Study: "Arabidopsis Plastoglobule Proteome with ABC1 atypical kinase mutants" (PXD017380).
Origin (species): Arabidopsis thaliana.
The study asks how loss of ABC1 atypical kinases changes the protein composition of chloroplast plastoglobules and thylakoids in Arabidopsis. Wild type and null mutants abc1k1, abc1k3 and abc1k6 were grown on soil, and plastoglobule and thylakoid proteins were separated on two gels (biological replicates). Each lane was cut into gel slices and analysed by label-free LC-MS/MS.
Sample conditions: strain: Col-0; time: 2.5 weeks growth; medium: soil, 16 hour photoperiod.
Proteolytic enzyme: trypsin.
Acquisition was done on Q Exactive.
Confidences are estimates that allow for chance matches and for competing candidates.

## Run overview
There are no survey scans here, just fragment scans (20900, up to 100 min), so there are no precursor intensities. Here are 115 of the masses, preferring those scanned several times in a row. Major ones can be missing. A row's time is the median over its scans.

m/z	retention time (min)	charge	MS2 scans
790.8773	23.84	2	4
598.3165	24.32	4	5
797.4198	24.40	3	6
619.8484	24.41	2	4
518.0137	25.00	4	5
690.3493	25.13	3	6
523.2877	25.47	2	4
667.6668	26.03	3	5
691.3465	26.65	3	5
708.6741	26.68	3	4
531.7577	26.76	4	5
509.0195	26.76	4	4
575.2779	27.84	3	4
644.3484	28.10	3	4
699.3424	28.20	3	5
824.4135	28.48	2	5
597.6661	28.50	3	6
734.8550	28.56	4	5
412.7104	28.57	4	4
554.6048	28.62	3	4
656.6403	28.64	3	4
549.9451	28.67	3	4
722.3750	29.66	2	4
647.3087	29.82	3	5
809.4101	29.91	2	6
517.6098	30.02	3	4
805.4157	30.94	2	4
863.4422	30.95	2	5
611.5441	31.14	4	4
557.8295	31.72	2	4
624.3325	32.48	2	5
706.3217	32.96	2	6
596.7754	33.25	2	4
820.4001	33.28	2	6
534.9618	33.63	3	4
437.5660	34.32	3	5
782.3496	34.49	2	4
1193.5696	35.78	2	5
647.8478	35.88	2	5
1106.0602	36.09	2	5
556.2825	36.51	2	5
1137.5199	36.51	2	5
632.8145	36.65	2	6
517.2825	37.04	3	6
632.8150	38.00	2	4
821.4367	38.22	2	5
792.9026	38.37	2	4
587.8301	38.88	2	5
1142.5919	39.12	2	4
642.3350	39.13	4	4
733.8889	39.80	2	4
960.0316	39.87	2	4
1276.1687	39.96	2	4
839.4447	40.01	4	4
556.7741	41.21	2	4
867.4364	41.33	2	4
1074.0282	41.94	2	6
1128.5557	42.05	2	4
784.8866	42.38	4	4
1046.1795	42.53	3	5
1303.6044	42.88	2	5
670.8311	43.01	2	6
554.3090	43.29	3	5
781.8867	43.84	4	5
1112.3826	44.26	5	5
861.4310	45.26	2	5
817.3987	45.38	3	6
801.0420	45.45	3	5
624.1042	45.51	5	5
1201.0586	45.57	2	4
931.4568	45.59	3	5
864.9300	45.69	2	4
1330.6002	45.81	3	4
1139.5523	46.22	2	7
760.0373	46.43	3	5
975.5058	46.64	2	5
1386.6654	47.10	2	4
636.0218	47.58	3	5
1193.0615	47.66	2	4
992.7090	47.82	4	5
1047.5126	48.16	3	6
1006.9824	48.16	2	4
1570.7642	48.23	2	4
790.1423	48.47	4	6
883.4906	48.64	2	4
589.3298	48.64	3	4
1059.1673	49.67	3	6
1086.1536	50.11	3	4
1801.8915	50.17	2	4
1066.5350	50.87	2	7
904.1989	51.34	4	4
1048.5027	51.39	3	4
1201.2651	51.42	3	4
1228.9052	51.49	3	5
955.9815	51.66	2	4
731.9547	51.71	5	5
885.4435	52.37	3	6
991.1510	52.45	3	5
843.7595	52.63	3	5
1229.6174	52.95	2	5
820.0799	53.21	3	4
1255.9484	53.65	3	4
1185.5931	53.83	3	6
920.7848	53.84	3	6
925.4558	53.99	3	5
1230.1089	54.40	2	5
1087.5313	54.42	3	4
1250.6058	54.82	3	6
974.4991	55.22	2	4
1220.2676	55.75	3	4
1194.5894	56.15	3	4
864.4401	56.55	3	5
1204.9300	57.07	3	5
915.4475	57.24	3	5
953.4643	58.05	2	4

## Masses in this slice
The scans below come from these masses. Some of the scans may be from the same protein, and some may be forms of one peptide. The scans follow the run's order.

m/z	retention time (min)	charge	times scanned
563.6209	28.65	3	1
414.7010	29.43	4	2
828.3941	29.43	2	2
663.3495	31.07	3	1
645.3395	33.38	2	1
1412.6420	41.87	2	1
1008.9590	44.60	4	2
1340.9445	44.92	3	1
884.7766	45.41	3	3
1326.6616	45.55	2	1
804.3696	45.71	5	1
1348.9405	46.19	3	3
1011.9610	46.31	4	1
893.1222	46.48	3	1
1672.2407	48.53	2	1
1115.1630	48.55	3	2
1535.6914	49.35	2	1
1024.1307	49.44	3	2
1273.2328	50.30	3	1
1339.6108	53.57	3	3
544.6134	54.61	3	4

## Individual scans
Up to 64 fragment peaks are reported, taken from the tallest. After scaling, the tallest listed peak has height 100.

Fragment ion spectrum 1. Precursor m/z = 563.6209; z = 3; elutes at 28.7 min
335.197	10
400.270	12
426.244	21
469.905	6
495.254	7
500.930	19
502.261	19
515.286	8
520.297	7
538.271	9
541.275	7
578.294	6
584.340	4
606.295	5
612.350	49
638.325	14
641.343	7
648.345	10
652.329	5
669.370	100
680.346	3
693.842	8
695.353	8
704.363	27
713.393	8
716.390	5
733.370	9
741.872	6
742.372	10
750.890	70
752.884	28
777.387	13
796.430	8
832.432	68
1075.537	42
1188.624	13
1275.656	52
Proposed sequence: unknown

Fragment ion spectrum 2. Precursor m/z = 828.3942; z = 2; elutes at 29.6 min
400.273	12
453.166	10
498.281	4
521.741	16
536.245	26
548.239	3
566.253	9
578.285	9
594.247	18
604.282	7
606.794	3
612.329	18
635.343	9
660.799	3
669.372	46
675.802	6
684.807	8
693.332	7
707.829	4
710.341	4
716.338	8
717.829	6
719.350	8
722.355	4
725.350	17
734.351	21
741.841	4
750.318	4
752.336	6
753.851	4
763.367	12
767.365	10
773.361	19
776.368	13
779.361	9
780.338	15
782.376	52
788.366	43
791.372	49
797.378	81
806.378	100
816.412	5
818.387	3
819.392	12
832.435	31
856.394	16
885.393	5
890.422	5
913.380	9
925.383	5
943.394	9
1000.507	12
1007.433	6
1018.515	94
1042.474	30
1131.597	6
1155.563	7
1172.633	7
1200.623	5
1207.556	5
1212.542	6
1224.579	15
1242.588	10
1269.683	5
Proposed sequence: STPQSIWYGPDRPK plus an aluminium ion in place of three protons (+23.958 Da), site not determined (0.90)
Protein: Chlorophyll a-b binding protein 2.2, chloroplastic (LHCB2.2, Q9S7J7) (or a close relative)
Annotation: b7-H2O (782.376); y8 (1042.474); y12^2 (734.351); y12-H2O^2 (725.350); y7 (856.394); y8^2 (521.741); y10-H2O (1224.579); y13-NH3^2 (776.368); prec-H2O^2 (819.392); y3 (400.273); y10 (1242.588); y9^2 (578.285); y9 (1155.563); y6 (693.332)

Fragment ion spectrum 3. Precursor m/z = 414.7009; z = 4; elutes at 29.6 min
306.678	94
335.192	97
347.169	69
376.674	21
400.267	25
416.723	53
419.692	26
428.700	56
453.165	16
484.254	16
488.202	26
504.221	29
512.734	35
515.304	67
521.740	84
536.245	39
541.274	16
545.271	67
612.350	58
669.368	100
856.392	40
Proposed sequence: no reliable match

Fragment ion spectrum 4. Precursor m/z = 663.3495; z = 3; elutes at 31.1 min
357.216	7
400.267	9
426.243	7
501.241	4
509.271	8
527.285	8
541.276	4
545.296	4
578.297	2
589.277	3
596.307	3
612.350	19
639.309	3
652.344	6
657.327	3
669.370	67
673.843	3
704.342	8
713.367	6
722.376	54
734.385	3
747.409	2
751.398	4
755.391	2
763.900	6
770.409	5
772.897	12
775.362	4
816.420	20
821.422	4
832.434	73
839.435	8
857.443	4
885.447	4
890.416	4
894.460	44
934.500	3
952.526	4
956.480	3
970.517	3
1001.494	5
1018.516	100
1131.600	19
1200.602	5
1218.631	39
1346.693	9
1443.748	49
Proposed sequence: TVK(+27.99)STPQSIWYGPDRPK (0.80) / (+27.99)-TVKSTPQSIWYGPDRPK (0.05)
The site of the modification is ambiguous.
Protein: Chlorophyll a-b binding protein 2.2, chloroplastic (LHCB2.2, Q9S7J7) (or a close relative)
Annotation for the first candidate: y8 (1018.516); y7 (832.434); y6 (669.370); y12^2 (722.376); y12 (1443.748); y15^2 (894.460); y10 (1218.631); y14^2 (816.420); y5 (612.350); y9 (1131.600); y13^2 (772.897); y11 (1346.693); y3 (400.267); b8-H2O (839.435); b5-H2O (527.285); b3 (357.216); b4-H2O (426.243); y13-H2O^2 (763.900); y6-NH3 (652.344); y12-H2O^2 (713.367); b7 (770.409); y8-NH3 (1001.494); y8-NH3^2 (501.241); y15-H2O^2 (885.447); b9-H2O (952.526); b5 (545.296); b8 (857.443); y11^2 (673.843); b9 (970.517)

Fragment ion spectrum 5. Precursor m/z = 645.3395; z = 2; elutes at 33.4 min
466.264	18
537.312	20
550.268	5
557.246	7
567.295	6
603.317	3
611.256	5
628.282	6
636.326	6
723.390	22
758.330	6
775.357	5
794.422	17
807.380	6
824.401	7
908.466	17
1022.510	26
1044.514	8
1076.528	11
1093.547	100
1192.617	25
Proposed sequence: PVANNAWAFATK (0.99)
Protein: Chlorophyll a-b binding protein 3, chloroplastic (LHCB3, Q9S7M0)
Annotation: y10 (1093.547); y9 (1022.510); y11 (1192.617); y6 (723.390); y5 (537.312); y4 (466.264); y8 (908.466); y7 (794.422); y10-NH3 (1076.528); b8 (824.401); prec-H2O^2 (636.326); b6 (567.295); b8-NH3 (807.380); b6-NH3 (550.268)

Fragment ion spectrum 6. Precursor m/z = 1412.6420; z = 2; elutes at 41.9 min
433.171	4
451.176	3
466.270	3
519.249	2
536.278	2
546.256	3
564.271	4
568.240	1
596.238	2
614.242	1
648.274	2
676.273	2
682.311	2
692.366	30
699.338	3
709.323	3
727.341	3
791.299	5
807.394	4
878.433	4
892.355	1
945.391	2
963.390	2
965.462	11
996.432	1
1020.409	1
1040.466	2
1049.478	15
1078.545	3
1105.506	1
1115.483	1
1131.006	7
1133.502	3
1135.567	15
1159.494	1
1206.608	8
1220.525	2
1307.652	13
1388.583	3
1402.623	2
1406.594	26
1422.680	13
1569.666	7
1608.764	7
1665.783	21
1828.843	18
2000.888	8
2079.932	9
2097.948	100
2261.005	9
Proposed sequence: YLTGEYPGDYGWDTAGLSADPETFAK (0.99)
Protein: Chlorophyll a-b binding protein 2.2, chloroplastic (LHCB2.2, Q9S7J7) (or a close relative)
Annotation: y20 (2097.948); y6 (692.366); y16 (1665.783); y17 (1828.843); y11 (1135.567); y20^2 (1049.478); y14 (1422.680); y13 (1307.652); y9 (965.462); y21 (2261.005); y20-H2O (2079.932); y19 (2000.888); y12 (1206.608); y21^2 (1131.006); y15 (1608.764); y7 (807.394); b5 (564.271); y8 (878.433); int. YPGD (433.171); b6 (727.341); a6 (699.338); b6-H2O (709.323); y10 (1078.545); b5-H2O (546.256); y4 (466.270); int. PGDYGW (676.273); y20-H2O^2 (1040.466); a5 (536.278); b10 (1159.494); b9 (996.432)

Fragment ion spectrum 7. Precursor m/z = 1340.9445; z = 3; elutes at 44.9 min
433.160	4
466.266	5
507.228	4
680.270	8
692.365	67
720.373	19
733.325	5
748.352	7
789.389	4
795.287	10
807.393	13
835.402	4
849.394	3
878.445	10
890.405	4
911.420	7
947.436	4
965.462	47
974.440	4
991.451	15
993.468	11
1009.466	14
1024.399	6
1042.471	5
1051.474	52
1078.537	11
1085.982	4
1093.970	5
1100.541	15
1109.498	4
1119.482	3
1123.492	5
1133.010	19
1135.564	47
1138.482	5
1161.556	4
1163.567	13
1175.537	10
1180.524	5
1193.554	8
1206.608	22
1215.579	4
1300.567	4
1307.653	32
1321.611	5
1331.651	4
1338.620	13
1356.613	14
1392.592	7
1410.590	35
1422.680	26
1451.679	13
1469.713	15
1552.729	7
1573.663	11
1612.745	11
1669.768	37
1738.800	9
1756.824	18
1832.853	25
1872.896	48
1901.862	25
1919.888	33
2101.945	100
Against scan 6, the neutral mass is about 1196.54 Da heavier. The peaks in common include scan 6's y6, y7, y9, y10, y11, y12, y13 and y14.
Proposed sequence: YLGPFSENTPSYLTGEYPGDYGW(+3.99)DTAGLSADPETFAK (0.90)
Protein: Chlorophyll a-b binding protein 2.2, chloroplastic (LHCB2.2, Q9S7J7) (or a close relative)
Annotation: y20 (2101.945); y6 (692.365); y20^2 (1051.474); y11 (1135.564); y9 (965.462); y16 (1669.768); b17 (1919.888); y13 (1307.653); y14 (1422.680); y17 (1832.853); b17-H2O (1901.862); y12 (1206.608); y21^2 (1133.010); b16 (1756.824); b13 (1469.713); b9-H2O (991.451); b12 (1356.613); b9 (1009.466); y7 (807.393); b12-H2O (1338.620); b13-H2O (1451.679); y10 (1078.537); y15 (1612.745); b11-H2O (1175.537); b16-H2O (1738.800); b11 (1193.554); int. PGDYGW(+3.99) (680.270); b14-H2O (1552.729); y20-H2O^2 (1042.471); y4 (466.266); y7-H2O (789.389); b8-H2O (890.405); y18^2 (974.440); y16^2 (835.402)

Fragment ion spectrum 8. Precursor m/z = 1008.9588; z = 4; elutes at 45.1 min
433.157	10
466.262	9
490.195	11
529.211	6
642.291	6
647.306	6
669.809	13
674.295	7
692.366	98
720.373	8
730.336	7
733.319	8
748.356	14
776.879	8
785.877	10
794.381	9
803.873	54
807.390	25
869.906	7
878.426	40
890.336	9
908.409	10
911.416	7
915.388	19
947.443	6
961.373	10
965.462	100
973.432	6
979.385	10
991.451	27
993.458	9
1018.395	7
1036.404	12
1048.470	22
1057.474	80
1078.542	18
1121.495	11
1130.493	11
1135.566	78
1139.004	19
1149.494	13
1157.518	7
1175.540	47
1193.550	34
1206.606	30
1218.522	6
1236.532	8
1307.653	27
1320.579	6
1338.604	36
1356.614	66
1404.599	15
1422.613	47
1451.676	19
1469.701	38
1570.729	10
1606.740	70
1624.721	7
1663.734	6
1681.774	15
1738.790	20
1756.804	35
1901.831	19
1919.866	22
Proposed sequence: YLGPFSENTPSYLTGEYPGDYGW(+15.99)DTAGLSADPETFAK (0.45) / YLGPFSENTPSYLTGEYP(+15.99)GDYGWDTAGLSADPETFAK (0.25)
The site of the modification is ambiguous.
Protein: Chlorophyll a-b binding protein 2.2, chloroplastic (LHCB2.2, Q9S7J7) (or a close relative), if the peptide is right
Annotation for the first candidate: y9 (965.462); y6 (692.366); y20^2 (1057.474); y11 (1135.566); y15-H2O (1606.740); b12 (1356.614); y15-H2O^2 (803.873); b11-H2O (1175.540); y8 (878.426); b13 (1469.701); b12-H2O (1338.604); b16 (1756.804); b11 (1193.550); y12 (1206.606); b9-H2O (991.451); y13 (1307.653); y7 (807.390); y20-H2O^2 (1048.470); b17 (1919.866); b16-H2O (1738.790); b13-H2O (1451.676); y21^2 (1139.004); y10 (1078.542); y16 (1681.774); y21-NH3^2 (1130.493); int. W(+15.99)DTA (490.195); b14 (1570.729); b8 (908.409); y4 (466.262); b7 (794.381); y9-H2O (947.443)

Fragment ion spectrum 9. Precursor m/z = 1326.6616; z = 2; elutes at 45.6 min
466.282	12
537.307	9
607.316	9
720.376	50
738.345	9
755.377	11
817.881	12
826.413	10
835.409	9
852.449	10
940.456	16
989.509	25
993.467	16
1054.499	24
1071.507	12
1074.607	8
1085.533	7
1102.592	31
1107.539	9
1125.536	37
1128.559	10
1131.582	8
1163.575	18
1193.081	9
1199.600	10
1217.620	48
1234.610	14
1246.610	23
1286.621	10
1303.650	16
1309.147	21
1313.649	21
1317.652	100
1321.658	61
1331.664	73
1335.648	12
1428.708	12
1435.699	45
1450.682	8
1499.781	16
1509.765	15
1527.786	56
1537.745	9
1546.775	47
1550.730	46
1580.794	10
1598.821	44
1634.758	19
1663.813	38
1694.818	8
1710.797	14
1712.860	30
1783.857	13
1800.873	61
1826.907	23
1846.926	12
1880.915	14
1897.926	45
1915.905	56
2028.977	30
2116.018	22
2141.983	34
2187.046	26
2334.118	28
Proposed sequence: GPLENLLDHLDNPVANNAW(+31.99)AFATK (0.90)
Protein: Chlorophyll a-b binding protein 3, chloroplastic (LHCB3, Q9S7M0)
Annotation: prec-H2O^2 (1317.652); b12 (1331.664); y16 (1800.873); y12 (1321.658); b14 (1527.786); y17 (1915.905); b11 (1217.620); y14 (1550.730); y13 (1435.699); b15 (1598.821); y15 (1663.813); y10 (1125.536); b10 (1102.592); y18 (2028.977); b16 (1712.860); b21 (2334.118); b20 (2187.046); b9 (989.509); y9 (1054.499); b17 (1826.907); b19 (2116.018); b12-H2O (1313.649); a14 (1499.781); y8 (940.456); y12-H2O (1303.650); b14-H2O (1509.765); b18-NH3 (1880.915); y16-NH3 (1783.857); b13 (1428.708); y6 (755.377); y20^2 (1128.559); b8 (852.449); b11-H2O (1199.600); y7 (826.413); y6-NH3 (738.345); y21^2 (1193.081); b6-NH3 (607.316); y5 (537.307)

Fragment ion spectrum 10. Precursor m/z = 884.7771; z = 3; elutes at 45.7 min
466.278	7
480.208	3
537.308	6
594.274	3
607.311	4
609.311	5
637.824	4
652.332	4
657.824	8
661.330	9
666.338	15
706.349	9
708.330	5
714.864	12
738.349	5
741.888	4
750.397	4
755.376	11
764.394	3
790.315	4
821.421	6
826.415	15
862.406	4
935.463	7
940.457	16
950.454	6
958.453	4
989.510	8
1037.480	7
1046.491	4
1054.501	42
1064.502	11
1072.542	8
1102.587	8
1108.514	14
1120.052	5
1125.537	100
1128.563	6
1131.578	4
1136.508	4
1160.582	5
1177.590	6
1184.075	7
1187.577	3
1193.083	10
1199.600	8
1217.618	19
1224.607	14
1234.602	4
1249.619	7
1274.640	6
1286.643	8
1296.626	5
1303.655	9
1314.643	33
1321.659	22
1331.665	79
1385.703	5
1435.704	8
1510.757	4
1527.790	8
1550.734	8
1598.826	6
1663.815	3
Same neutral mass as scan 9, at another charge and at about the same time. The peaks in common include that scan's y9, y10, y12, y13, y14, y15, y20^2 and y21^2.
Proposed sequence: GPLENLLDHLDNPVANNAW(+31.99)AFATK (0.90)
Protein: Chlorophyll a-b binding protein 3, chloroplastic (LHCB3, Q9S7M0)
Annotation: y10 (1125.537); b12 (1331.665); y9 (1054.501); b12-NH3 (1314.643); y12 (1321.659); b11 (1217.618); y8 (940.457); b12^2 (666.338); y7 (826.415); y10-NH3 (1108.514); y11 (1224.607); b13^2 (714.864); y6 (755.376); y21^2 (1193.083); y12-H2O (1303.655); y12^2 (661.330); b13-NH3^2 (706.349); b14 (1527.790); b12-NH3^2 (657.824); y14 (1550.734); b10 (1102.587); y13 (1435.704); b9 (989.510); b11-H2O (1199.600); y22^2 (1249.619); y9-NH3 (1037.480); y21-H2O^2 (1184.075); y5 (537.308); y20^2 (1128.563); b15 (1598.826); b11^2 (609.311); y20-NH3^2 (1120.052); y6-NH3 (738.349); b6-NH3 (607.311); b14-NH3 (1510.757); y12-H2O^2 (652.332); y17^2 (958.453); b14^2 (764.394); y15 (1663.815)

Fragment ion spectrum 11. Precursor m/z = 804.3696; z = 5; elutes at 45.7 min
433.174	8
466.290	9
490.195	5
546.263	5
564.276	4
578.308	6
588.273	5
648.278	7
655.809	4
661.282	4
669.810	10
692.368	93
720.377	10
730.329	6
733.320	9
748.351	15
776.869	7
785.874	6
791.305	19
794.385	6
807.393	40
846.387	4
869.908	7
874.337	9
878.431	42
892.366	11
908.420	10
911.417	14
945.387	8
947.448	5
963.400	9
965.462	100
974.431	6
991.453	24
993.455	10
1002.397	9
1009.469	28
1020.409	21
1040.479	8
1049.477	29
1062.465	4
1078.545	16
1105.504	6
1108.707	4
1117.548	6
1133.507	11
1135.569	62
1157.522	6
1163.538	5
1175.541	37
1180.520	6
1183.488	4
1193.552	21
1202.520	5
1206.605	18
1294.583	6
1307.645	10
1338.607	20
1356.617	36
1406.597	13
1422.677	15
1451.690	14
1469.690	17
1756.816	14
Proposed sequence: YLGPFSENTPSYLTGEYPGDYGWDTAGLSADPETFAK as its M+1 isotope (0.99)
Protein: Chlorophyll a-b binding protein 2.2, chloroplastic (LHCB2.2, Q9S7J7) (or a close relative)
Annotation: y9 (965.462); y6 (692.368); y11 (1135.569); y8 (878.431); y7 (807.393); b11-H2O (1175.541); b12 (1356.617); y20^2 (1049.477); b9 (1009.469); b9-H2O (991.453); b11 (1193.552); b12-H2O (1338.607); y12 (1206.605); b13 (1469.690); y10 (1078.545); y14 (1422.677); b16 (1756.816); b13-H2O (1451.690); b8 (908.420); y13 (1307.645); y20-H2O^2 (1040.479); int. YPGD (433.174); y11-H2O (1117.548); y9-H2O (947.448); int. PGDYG (490.195)

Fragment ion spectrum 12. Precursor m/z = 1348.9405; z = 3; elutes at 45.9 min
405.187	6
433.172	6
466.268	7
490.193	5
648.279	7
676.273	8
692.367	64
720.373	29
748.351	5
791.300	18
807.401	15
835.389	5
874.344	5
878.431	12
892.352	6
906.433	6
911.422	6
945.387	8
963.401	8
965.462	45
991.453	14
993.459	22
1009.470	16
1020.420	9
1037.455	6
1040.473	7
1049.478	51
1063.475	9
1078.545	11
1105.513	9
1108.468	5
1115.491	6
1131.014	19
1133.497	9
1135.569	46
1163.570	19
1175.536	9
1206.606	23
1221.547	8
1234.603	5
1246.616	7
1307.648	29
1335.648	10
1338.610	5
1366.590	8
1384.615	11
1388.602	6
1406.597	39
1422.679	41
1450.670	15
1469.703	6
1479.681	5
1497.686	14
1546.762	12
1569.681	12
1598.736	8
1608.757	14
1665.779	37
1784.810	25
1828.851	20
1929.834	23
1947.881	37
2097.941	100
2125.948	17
Against scan 7, the neutral mass is about 23.99 Da heavier. Recurring here: scan 7's y6, y7, y9, y10, y11, y12, y13 and y14.
Proposed sequence: YLGPFSENTPS(+27.99)YLTGEYPGDYGWDTAGLSADPETFAK (0.80)
Protein: Chlorophyll a-b binding protein 2.2, chloroplastic (LHCB2.2, Q9S7J7) (or a close relative), if the peptide is right
Annotation: y20 (2097.941); y6 (692.367); y20^2 (1049.478); y11 (1135.569); y9 (965.462); y14 (1422.679); b17 (1947.881); y16 (1665.779); y13 (1307.648); b16 (1784.810); y12 (1206.606); b17-H2O (1929.834); y17 (1828.851); y21^2 (1131.014); b9 (1009.470); y7 (807.401); b13 (1497.686); b9-H2O (991.453); y15 (1608.757); y8 (878.431); b12 (1384.615); y10 (1078.545); int. PGDYGW (676.273); b12-H2O (1366.590); b14 (1598.736); b11 (1221.547); y4 (466.268); y20-H2O^2 (1040.473); int. YPGD (433.172); a13 (1469.703); b13-H2O (1479.681); int. PGDYG (490.193)

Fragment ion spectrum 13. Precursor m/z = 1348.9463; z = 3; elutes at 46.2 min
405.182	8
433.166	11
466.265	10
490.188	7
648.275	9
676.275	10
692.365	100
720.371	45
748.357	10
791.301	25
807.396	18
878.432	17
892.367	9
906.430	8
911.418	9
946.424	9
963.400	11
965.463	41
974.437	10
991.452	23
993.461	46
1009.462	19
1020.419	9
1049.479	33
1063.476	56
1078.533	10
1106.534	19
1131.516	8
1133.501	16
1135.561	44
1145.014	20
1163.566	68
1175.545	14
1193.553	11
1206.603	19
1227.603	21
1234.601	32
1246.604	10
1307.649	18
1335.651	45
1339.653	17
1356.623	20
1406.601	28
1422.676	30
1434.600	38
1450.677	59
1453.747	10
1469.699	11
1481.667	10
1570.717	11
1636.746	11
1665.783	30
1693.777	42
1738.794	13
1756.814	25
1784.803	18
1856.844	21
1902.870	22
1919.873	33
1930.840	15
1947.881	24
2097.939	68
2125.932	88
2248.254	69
Compared with scan 7, the neutral mass is about 24.01 Da heavier. The peaks in common include scan 7's b11, b12, b13, b16, b17, y4, y6 and y7. Moved by the same mass, divided by the ion's charge: scan 7's y15 to 1636.746, y16 to 1693.777, y17 to 1856.844, y20 to 2125.932, y20^2 to 1063.476.
Proposed sequence: YLGPFSENTPSYLTGEYPGDYGWDTAGLS(+27.99)ADPETFAK (0.80) / YLGPFSENTPSYLTGEYPGDYGWDT(+27.99)AGLSADPETFAK (0.05)
The site of the modification is ambiguous.
Protein: Chlorophyll a-b binding protein 2.2, chloroplastic (LHCB2.2, Q9S7J7) (or a close relative)
Annotation for the first candidate: y6 (692.365); y20 (2125.932); y11 (1163.566); y14 (1450.677); y20^2 (1063.476); y9 (993.461); y13 (1335.651); y16 (1693.777); b17 (1919.873); y12 (1234.601); b16 (1756.814); b9-H2O (991.452); b17-NH3 (1902.870); y17 (1856.844); y21^2 (1145.014); b12 (1356.623); b9 (1009.462); b10 (1106.534); y7 (807.396); y8 (878.432); b11-H2O (1175.545); b16-H2O (1738.794); b13 (1469.699); b11 (1193.553); y15 (1636.746); a10 (1078.533); int. PGDYGW (676.275); y4 (466.265)

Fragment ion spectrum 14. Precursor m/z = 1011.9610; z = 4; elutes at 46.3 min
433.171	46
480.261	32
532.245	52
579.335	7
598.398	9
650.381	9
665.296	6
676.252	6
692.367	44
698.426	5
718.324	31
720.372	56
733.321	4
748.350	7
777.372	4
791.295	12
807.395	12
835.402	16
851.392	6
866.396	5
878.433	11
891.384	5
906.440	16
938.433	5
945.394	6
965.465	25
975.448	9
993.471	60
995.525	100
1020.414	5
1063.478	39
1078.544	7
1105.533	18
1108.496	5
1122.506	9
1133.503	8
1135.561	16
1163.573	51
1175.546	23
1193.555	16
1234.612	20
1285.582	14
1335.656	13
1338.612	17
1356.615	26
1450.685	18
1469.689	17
Proposed sequence: YLGPFSENTPSYLTGEYPGDYGWDTAGLS(+27.99)ADPETFAK (0.35)
Protein: Chlorophyll a-b binding protein 2.2, chloroplastic (LHCB2.2, Q9S7J7) (or a close relative), if the peptide is right
Annotation: y9 (993.471); y11 (1163.573); y6 (692.367); y20^2 (1063.478); b12 (1356.615); b11-H2O (1175.546); y12 (1234.612); y14 (1450.685); b13 (1469.689); b12-H2O (1338.612); b11 (1193.555); y13 (1335.656); y7 (807.395); y8 (878.433); y9-H2O (975.448); b8-NH3 (891.384)

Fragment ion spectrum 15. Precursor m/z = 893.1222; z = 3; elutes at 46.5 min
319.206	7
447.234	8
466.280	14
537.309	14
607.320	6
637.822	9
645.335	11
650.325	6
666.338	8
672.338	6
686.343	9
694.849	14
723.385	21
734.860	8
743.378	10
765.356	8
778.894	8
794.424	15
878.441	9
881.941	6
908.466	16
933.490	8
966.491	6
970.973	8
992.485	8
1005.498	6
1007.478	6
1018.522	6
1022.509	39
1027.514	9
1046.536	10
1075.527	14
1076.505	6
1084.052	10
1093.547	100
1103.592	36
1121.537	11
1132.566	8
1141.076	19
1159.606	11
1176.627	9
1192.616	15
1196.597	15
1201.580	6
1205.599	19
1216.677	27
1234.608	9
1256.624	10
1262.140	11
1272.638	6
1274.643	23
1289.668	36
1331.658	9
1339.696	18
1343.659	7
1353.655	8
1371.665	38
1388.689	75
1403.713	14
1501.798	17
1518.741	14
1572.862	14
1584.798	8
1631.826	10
Relative to scan 10, the neutral mass is about 25.04 Da heavier. Recurring here: that scan's y5. Shifted by that mass, divided by the ion's charge: scan 10's y17^2 to 970.973, y20^2 to 1141.076, y21^2 to 1205.599, y22^2 to 1262.140.
Proposed sequence: GPLENLLDH(+57.02)LDNPVANNAWAFATK (0.65) / GPLENLLD(+57.02)HLDNPVANNAWAFATK (0.05)
The site of the modification is ambiguous.
Protein: Chlorophyll a-b binding protein 3, chloroplastic (LHCB3, Q9S7M0), if the peptide is right
Annotation for the first candidate: y10 (1093.547); b12 (1388.689); y9 (1022.509); b12-NH3 (1371.665); y12 (1289.668); b11 (1274.643); y6 (723.385); y21^2 (1205.599); y20^2 (1141.076); y8 (908.466); y21-H2O^2 (1196.597); y7 (794.424); y11 (1192.616); y10-H2O (1075.527); y5 (537.309); y13 (1403.713); b12^2 (694.849); y14 (1518.741); y22^2 (1262.140); y12^2 (645.335); b10 (1159.606); y19^2 (1084.052); b13^2 (743.378); b9 (1046.536); b11-H2O (1256.624); y15 (1631.826); y18^2 (1027.514); b11^2 (637.822); b13-NH3^2 (734.860); b14 (1584.798); y20-NH3^2 (1132.566); y17^2 (970.973); y12-NH3 (1272.638)

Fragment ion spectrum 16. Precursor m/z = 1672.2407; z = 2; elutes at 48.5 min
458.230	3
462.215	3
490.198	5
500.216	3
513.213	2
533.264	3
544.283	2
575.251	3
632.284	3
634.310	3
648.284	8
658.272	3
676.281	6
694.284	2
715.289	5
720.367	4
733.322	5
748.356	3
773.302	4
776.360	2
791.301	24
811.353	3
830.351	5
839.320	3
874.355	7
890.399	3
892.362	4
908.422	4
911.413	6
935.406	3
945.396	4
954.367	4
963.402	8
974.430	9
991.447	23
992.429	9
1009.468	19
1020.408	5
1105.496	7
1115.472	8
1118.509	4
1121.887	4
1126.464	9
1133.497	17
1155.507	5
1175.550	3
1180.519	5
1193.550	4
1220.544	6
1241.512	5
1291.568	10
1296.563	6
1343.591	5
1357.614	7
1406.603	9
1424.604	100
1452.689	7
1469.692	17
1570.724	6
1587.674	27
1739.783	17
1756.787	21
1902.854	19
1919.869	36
Compared with scan 7, the neutral mass is about 677.34 Da lighter. Shared peaks include scan 7's b9, b11, b13, b16 and b17. Shifted by that mass: that scan's y15 to 935.406 (y9 here), y16 to 992.429 (y10 here), y17 to 1155.507 (y11 here), y20 to 1424.604 (y14 here).
Proposed sequence: YLGPFSENTPSYLTGEYPGDYGWDTAGLSAD (0.90)
Protein: Chlorophyll a-b binding protein 2.2, chloroplastic (LHCB2.2, Q9S7J7) (or a close relative)
Annotation: y14 (1424.604); b17 (1919.869); y15 (1587.674); b9-H2O (991.447); b16 (1756.787); b17-NH3 (1902.854); b9 (1009.468); b13 (1469.692); b16-NH3 (1739.783); y10-H2O (974.430); y10 (992.429); y14-H2O (1406.603); b13-NH3 (1452.689); b14 (1570.724); y11 (1155.507); int. PGDYG (490.198); b11 (1193.550); b8 (908.422); int. PFSEN (575.251); y9 (935.406); b11-H2O (1175.550); y6 (533.264); y5 (462.215); b8-H2O (890.399); y7 (634.310); b7-H2O (776.360)

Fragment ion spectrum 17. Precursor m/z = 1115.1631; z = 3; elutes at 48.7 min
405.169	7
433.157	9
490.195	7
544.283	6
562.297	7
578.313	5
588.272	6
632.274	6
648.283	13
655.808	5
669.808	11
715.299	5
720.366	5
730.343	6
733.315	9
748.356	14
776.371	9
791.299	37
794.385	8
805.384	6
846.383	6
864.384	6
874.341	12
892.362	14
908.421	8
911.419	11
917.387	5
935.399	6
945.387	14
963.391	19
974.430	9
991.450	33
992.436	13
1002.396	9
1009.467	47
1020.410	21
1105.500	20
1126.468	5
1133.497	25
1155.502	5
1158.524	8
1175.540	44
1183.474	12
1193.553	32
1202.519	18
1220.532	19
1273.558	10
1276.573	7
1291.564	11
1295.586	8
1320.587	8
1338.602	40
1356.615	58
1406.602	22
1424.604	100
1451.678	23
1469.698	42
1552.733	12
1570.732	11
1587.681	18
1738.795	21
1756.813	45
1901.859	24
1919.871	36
The same neutral mass as scan 16, in a different charge state and at about the same time. Recurring here: scan 16's b13, b14, b16, b17, y10, y11, y14 and y15.
Proposed sequence: YLGPFSENTPSYLTGEYPGDYGWDTAGLSAD (0.90)
Protein: Chlorophyll a-b binding protein 2.2, chloroplastic (LHCB2.2, Q9S7J7) (or a close relative)
Annotation: y14 (1424.604); b12 (1356.615); b9 (1009.467); b16 (1756.813); b11-H2O (1175.540); b13 (1469.698); b12-H2O (1338.602); b17 (1919.871); b9-H2O (991.450); b11 (1193.553); b17-H2O (1901.859); b13-H2O (1451.678); y14-H2O (1406.602); b16-H2O (1738.795); y15 (1587.681); y10 (992.436); b14-H2O (1552.733); b14 (1570.732); y10-H2O (974.430); b7-H2O (776.371); b8 (908.421); b7 (794.385); int. PGDYG (490.195); y11 (1155.502)

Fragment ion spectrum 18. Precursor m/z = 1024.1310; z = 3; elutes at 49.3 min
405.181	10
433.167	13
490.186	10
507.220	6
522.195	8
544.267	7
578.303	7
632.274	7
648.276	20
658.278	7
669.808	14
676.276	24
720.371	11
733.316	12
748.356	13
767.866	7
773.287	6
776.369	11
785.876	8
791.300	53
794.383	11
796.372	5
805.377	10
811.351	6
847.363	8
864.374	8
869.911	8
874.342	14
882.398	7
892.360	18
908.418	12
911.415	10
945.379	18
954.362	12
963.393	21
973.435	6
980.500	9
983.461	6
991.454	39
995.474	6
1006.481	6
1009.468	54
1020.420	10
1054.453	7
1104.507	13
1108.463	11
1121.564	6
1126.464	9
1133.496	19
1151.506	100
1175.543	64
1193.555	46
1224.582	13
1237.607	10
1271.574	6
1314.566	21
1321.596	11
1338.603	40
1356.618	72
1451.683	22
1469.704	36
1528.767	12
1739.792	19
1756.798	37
Compared with scan 16, the neutral mass is about 273.10 Da lighter. Recurring here: scan 16's b8, b9, b11 and b13. Moved by the same mass: scan 16's y11 to 882.398 (y8 here), y14 to 1151.506 (y11 here), y15 to 1314.566 (y12 here).
Proposed sequence: YLGPFSENTPSYLTGEYPGDYGWDTAGL (0.90)
Protein: Chlorophyll a-b binding protein 2.2, chloroplastic (LHCB2.2, Q9S7J7) (or a close relative)
Annotation: y11 (1151.506); b12 (1356.618); b11-H2O (1175.543); b9 (1009.468); b11 (1193.555); b12-H2O (1338.603); b9-H2O (991.454); b13 (1469.704); int. PGDYGW (676.276); b13-H2O (1451.683); y12 (1314.566); y11-H2O (1133.496); b16-NH3 (1739.792); b8 (908.418); b7-H2O (776.369); b7 (794.383); y8 (882.398); b5 (578.303); y10 (1054.453)

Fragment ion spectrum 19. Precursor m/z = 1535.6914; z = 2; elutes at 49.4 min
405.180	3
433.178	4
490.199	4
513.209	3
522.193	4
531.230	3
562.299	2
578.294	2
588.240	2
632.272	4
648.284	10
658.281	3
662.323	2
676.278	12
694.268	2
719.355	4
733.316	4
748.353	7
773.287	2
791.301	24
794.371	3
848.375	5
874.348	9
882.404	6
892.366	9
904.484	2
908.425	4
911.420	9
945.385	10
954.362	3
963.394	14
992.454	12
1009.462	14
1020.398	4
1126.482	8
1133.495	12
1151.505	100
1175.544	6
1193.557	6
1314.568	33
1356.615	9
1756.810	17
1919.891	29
Same neutral mass as scan 18, at another charge and at about the same time. Recurring here: scan 18's b7, b8, b9, b11, b12, y8, y11 and y12.
Proposed sequence: YLGPFSENTPSYLTGEYPGDYGWDTAGL (0.90)
Protein: Chlorophyll a-b binding protein 2.2, chloroplastic (LHCB2.2, Q9S7J7) (or a close relative)
Annotation: y11 (1151.505); y12 (1314.568); b17 (1919.891); b16 (1756.810); b9 (1009.462); b9-NH3 (992.454); int. PGDYGW (676.278); y11-H2O (1133.495); b12 (1356.615); b11 (1193.557); y8 (882.404); b11-H2O (1175.544); b8 (908.425); int. PGDYG (490.199); b7 (794.371); b5 (578.294); y6 (662.323)

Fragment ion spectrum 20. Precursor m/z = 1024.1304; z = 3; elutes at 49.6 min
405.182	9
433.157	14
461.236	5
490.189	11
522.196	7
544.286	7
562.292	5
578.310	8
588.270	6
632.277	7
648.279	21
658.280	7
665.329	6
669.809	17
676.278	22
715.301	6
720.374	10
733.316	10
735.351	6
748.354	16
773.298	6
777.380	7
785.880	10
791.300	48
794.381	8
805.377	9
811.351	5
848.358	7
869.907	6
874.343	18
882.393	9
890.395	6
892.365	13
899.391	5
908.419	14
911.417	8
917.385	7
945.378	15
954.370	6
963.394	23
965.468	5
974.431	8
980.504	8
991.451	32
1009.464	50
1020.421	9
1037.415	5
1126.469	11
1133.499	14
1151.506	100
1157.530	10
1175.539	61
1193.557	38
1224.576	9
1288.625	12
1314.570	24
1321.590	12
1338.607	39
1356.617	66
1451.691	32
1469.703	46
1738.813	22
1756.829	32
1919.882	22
Same neutral mass as scan 19, at another charge and at about the same time. The peaks in common include that scan's b9, b11, b12, b16, b17, y8, y11 and y12.
Proposed sequence: YLGPFSENTPSYLTGEYPGDYGWDTAGL (0.90)
Protein: Chlorophyll a-b binding protein 2.2, chloroplastic (LHCB2.2, Q9S7J7) (or a close relative)
Annotation: y11 (1151.506); b12 (1356.617); b11-H2O (1175.539); b9 (1009.464); b13 (1469.703); b12-H2O (1338.607); b11 (1193.557); b13-H2O (1451.691); b9-H2O (991.451); b16 (1756.829); y12 (1314.570); b16-H2O (1738.813); b17 (1919.882); int. PGDYGW (676.278); y11-H2O (1133.499); b8 (908.419); y8 (882.393); b7 (794.381); b6 (665.329); int. PSYLT (562.292)

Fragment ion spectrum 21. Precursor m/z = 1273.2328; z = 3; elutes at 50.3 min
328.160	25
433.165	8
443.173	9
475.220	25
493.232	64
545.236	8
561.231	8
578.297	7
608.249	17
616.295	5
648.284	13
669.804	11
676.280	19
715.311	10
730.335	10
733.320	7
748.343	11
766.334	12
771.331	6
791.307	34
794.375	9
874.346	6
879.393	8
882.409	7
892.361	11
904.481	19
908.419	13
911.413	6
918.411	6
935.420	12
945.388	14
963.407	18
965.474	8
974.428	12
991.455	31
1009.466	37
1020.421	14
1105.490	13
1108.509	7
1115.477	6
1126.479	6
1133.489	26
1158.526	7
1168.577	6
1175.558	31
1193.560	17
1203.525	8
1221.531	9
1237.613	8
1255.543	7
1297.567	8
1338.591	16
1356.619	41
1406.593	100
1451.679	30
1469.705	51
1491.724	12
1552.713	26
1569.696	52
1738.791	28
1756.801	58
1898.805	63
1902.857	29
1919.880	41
Relative to scan 17, the neutral mass is about 474.21 Da heavier. The peaks in common include scan 17's b7, b8, b9, b11, b12, b13, b16 and b17. Moved by the same mass: scan 17's y14 to 1898.805 (y18 here).
Proposed sequence: YLGPFSENTPSYLTGEYPGDYGWDTAGLSADPETF (0.90)
Protein: Chlorophyll a-b binding protein 2.2, chloroplastic (LHCB2.2, Q9S7J7) (or a close relative)
Annotation: y4 (493.232); y18 (1898.805); b16 (1756.801); b13 (1469.705); b12 (1356.619); b17 (1919.880); b9 (1009.466); b9-H2O (991.455); b11-H2O (1175.558); b13-H2O (1451.679); b17-NH3 (1902.857); b16-H2O (1738.791); b14-H2O (1552.713); y4-H2O (475.220); b11 (1193.560); y5 (608.249); b12-H2O (1338.591); b8 (908.419); y7 (766.334); b7 (794.375); y8 (879.393); y11 (1108.509); b5 (578.297); y9-H2O (918.411)

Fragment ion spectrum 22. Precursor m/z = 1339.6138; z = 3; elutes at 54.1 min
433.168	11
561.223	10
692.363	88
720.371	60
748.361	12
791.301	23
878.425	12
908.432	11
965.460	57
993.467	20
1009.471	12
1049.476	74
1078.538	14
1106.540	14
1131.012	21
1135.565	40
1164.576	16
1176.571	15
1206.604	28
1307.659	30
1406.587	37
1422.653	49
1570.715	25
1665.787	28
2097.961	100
Compared with scan 7, this peptide measures about 3.99 Da lighter. Recurring here: scan 7's b9, y6, y9, y10, y11, y12, y13 and y14. Shifted by that mass, divided by the ion's charge: scan 7's y16 to 1665.787, y20 to 2097.961, y20^2 to 1049.476, y21^2 to 1131.012.
Proposed sequence: YLGPFSENTPSYLTGEYPGDYGWDTAGLSADPETFAK (0.90)
Protein: Chlorophyll a-b binding protein 2.2, chloroplastic (LHCB2.2, Q9S7J7) (or a close relative)
Annotation: y20 (2097.961); y6 (692.363); y20^2 (1049.476); y9 (965.460); y14 (1422.653); y11 (1135.565); y13 (1307.659); y12 (1206.604); y16 (1665.787); b14 (1570.715); y21^2 (1131.012); y10 (1078.538); b9 (1009.471); y8 (878.425); b8 (908.432)

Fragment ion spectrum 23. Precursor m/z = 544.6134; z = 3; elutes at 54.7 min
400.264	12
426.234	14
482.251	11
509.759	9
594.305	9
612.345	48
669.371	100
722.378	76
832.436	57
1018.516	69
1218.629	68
Against scan 2, this peptide measures about 23.96 Da lighter. The peaks in common include scan 2's y3. Moved by the same mass, divided by the ion's charge: scan 2's y6 to 669.371, y7 to 832.436, y8 to 1018.516, y8^2 to 509.759, y10 to 1218.629.
Proposed sequence: STPQSIWYGPDRPK (0.99)
Protein: Chlorophyll a-b binding protein 2.2, chloroplastic (LHCB2.2, Q9S7J7) (or a close relative)
Annotation: y6 (669.371); y12^2 (722.378); y8 (1018.516); y10 (1218.629); y7 (832.436); y5 (612.345); int. PQSI (426.234); y3 (400.264); y8^2 (509.759)

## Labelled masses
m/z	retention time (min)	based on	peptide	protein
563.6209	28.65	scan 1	unknown	-
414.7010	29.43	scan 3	unknown	-
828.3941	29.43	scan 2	STPQSIWYGPDRPK with an aluminium ion in place of three protons (+23.958 Da); the site is not settled	LHCB2.2 (or a close relative)
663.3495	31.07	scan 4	TVK(+27.99)STPQSIWYGPDRPK (site uncertain)	LHCB2.2 (or a close relative)
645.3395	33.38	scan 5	PVANNAWAFATK	LHCB3
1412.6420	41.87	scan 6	YLTGEYPGDYGWDTAGLSADPETFAK	LHCB2.2 (or a close relative)
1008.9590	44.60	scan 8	YLGPFSENTPSYLTGEYPGDYGW(+15.99)DTAGLSADPETFAK (only a guess)	LHCB2.2 (or a close relative), if the peptide is right
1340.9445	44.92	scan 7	YLGPFSENTPSYLTGEYPGDYGW(+3.99)DTAGLSADPETFAK	LHCB2.2 (or a close relative)
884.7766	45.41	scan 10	GPLENLLDHLDNPVANNAW(+31.99)AFATK	LHCB3
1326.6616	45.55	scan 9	GPLENLLDHLDNPVANNAW(+31.99)AFATK	LHCB3
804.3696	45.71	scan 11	YLGPFSENTPSYLTGEYPGDYGWDTAGLSADPETFAK as its M+1 isotope	LHCB2.2 (or a close relative)
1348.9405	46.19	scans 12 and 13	YLGPFSENTPS(+27.99)YLTGEYPGDYGWDTAGLSADPETFAK (uncertain)	LHCB2.2 (or a close relative), if the peptide is right
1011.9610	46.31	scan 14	YLGPFSENTPSYLTGEYPGDYGWDTAGLS(+27.99)ADPETFAK (only a guess)	LHCB2.2 (or a close relative), if the peptide is right
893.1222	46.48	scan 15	GPLENLLDH(+57.02)LDNPVANNAWAFATK (uncertain)	LHCB3, if the peptide is right
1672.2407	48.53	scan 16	YLGPFSENTPSYLTGEYPGDYGWDTAGLSAD	LHCB2.2 (or a close relative)
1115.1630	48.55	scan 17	YLGPFSENTPSYLTGEYPGDYGWDTAGLSAD	LHCB2.2 (or a close relative)
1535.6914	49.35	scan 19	YLGPFSENTPSYLTGEYPGDYGWDTAGL	LHCB2.2 (or a close relative)
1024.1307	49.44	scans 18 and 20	YLGPFSENTPSYLTGEYPGDYGWDTAGL	LHCB2.2 (or a close relative)
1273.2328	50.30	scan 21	YLGPFSENTPSYLTGEYPGDYGWDTAGLSADPETF	LHCB2.2 (or a close relative)
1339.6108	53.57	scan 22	YLGPFSENTPSYLTGEYPGDYGWDTAGLSADPETFAK	LHCB2.2 (or a close relative)
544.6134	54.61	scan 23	STPQSIWYGPDRPK	LHCB2.2 (or a close relative)

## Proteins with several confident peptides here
- Scans 2, 4, 6, 7, 11, 13, 16, 17, 18, 19, 20, 21, 22 and 23: 7 peptides of Chlorophyll a-b binding protein 2.2, chloroplastic (LHCB2.2, Q9S7J7). These scans cover residues 40-93 of its 265 residues. Each could also come from a close relative. Scans 8, 12 and 14 may belong here too.
- Scans 5, 9 and 10: 2 peptides of Chlorophyll a-b binding protein 3, chloroplastic (LHCB3, Q9S7M0). These scans cover residues 237-260 of its 265 residues. Scan 15 may belong here too.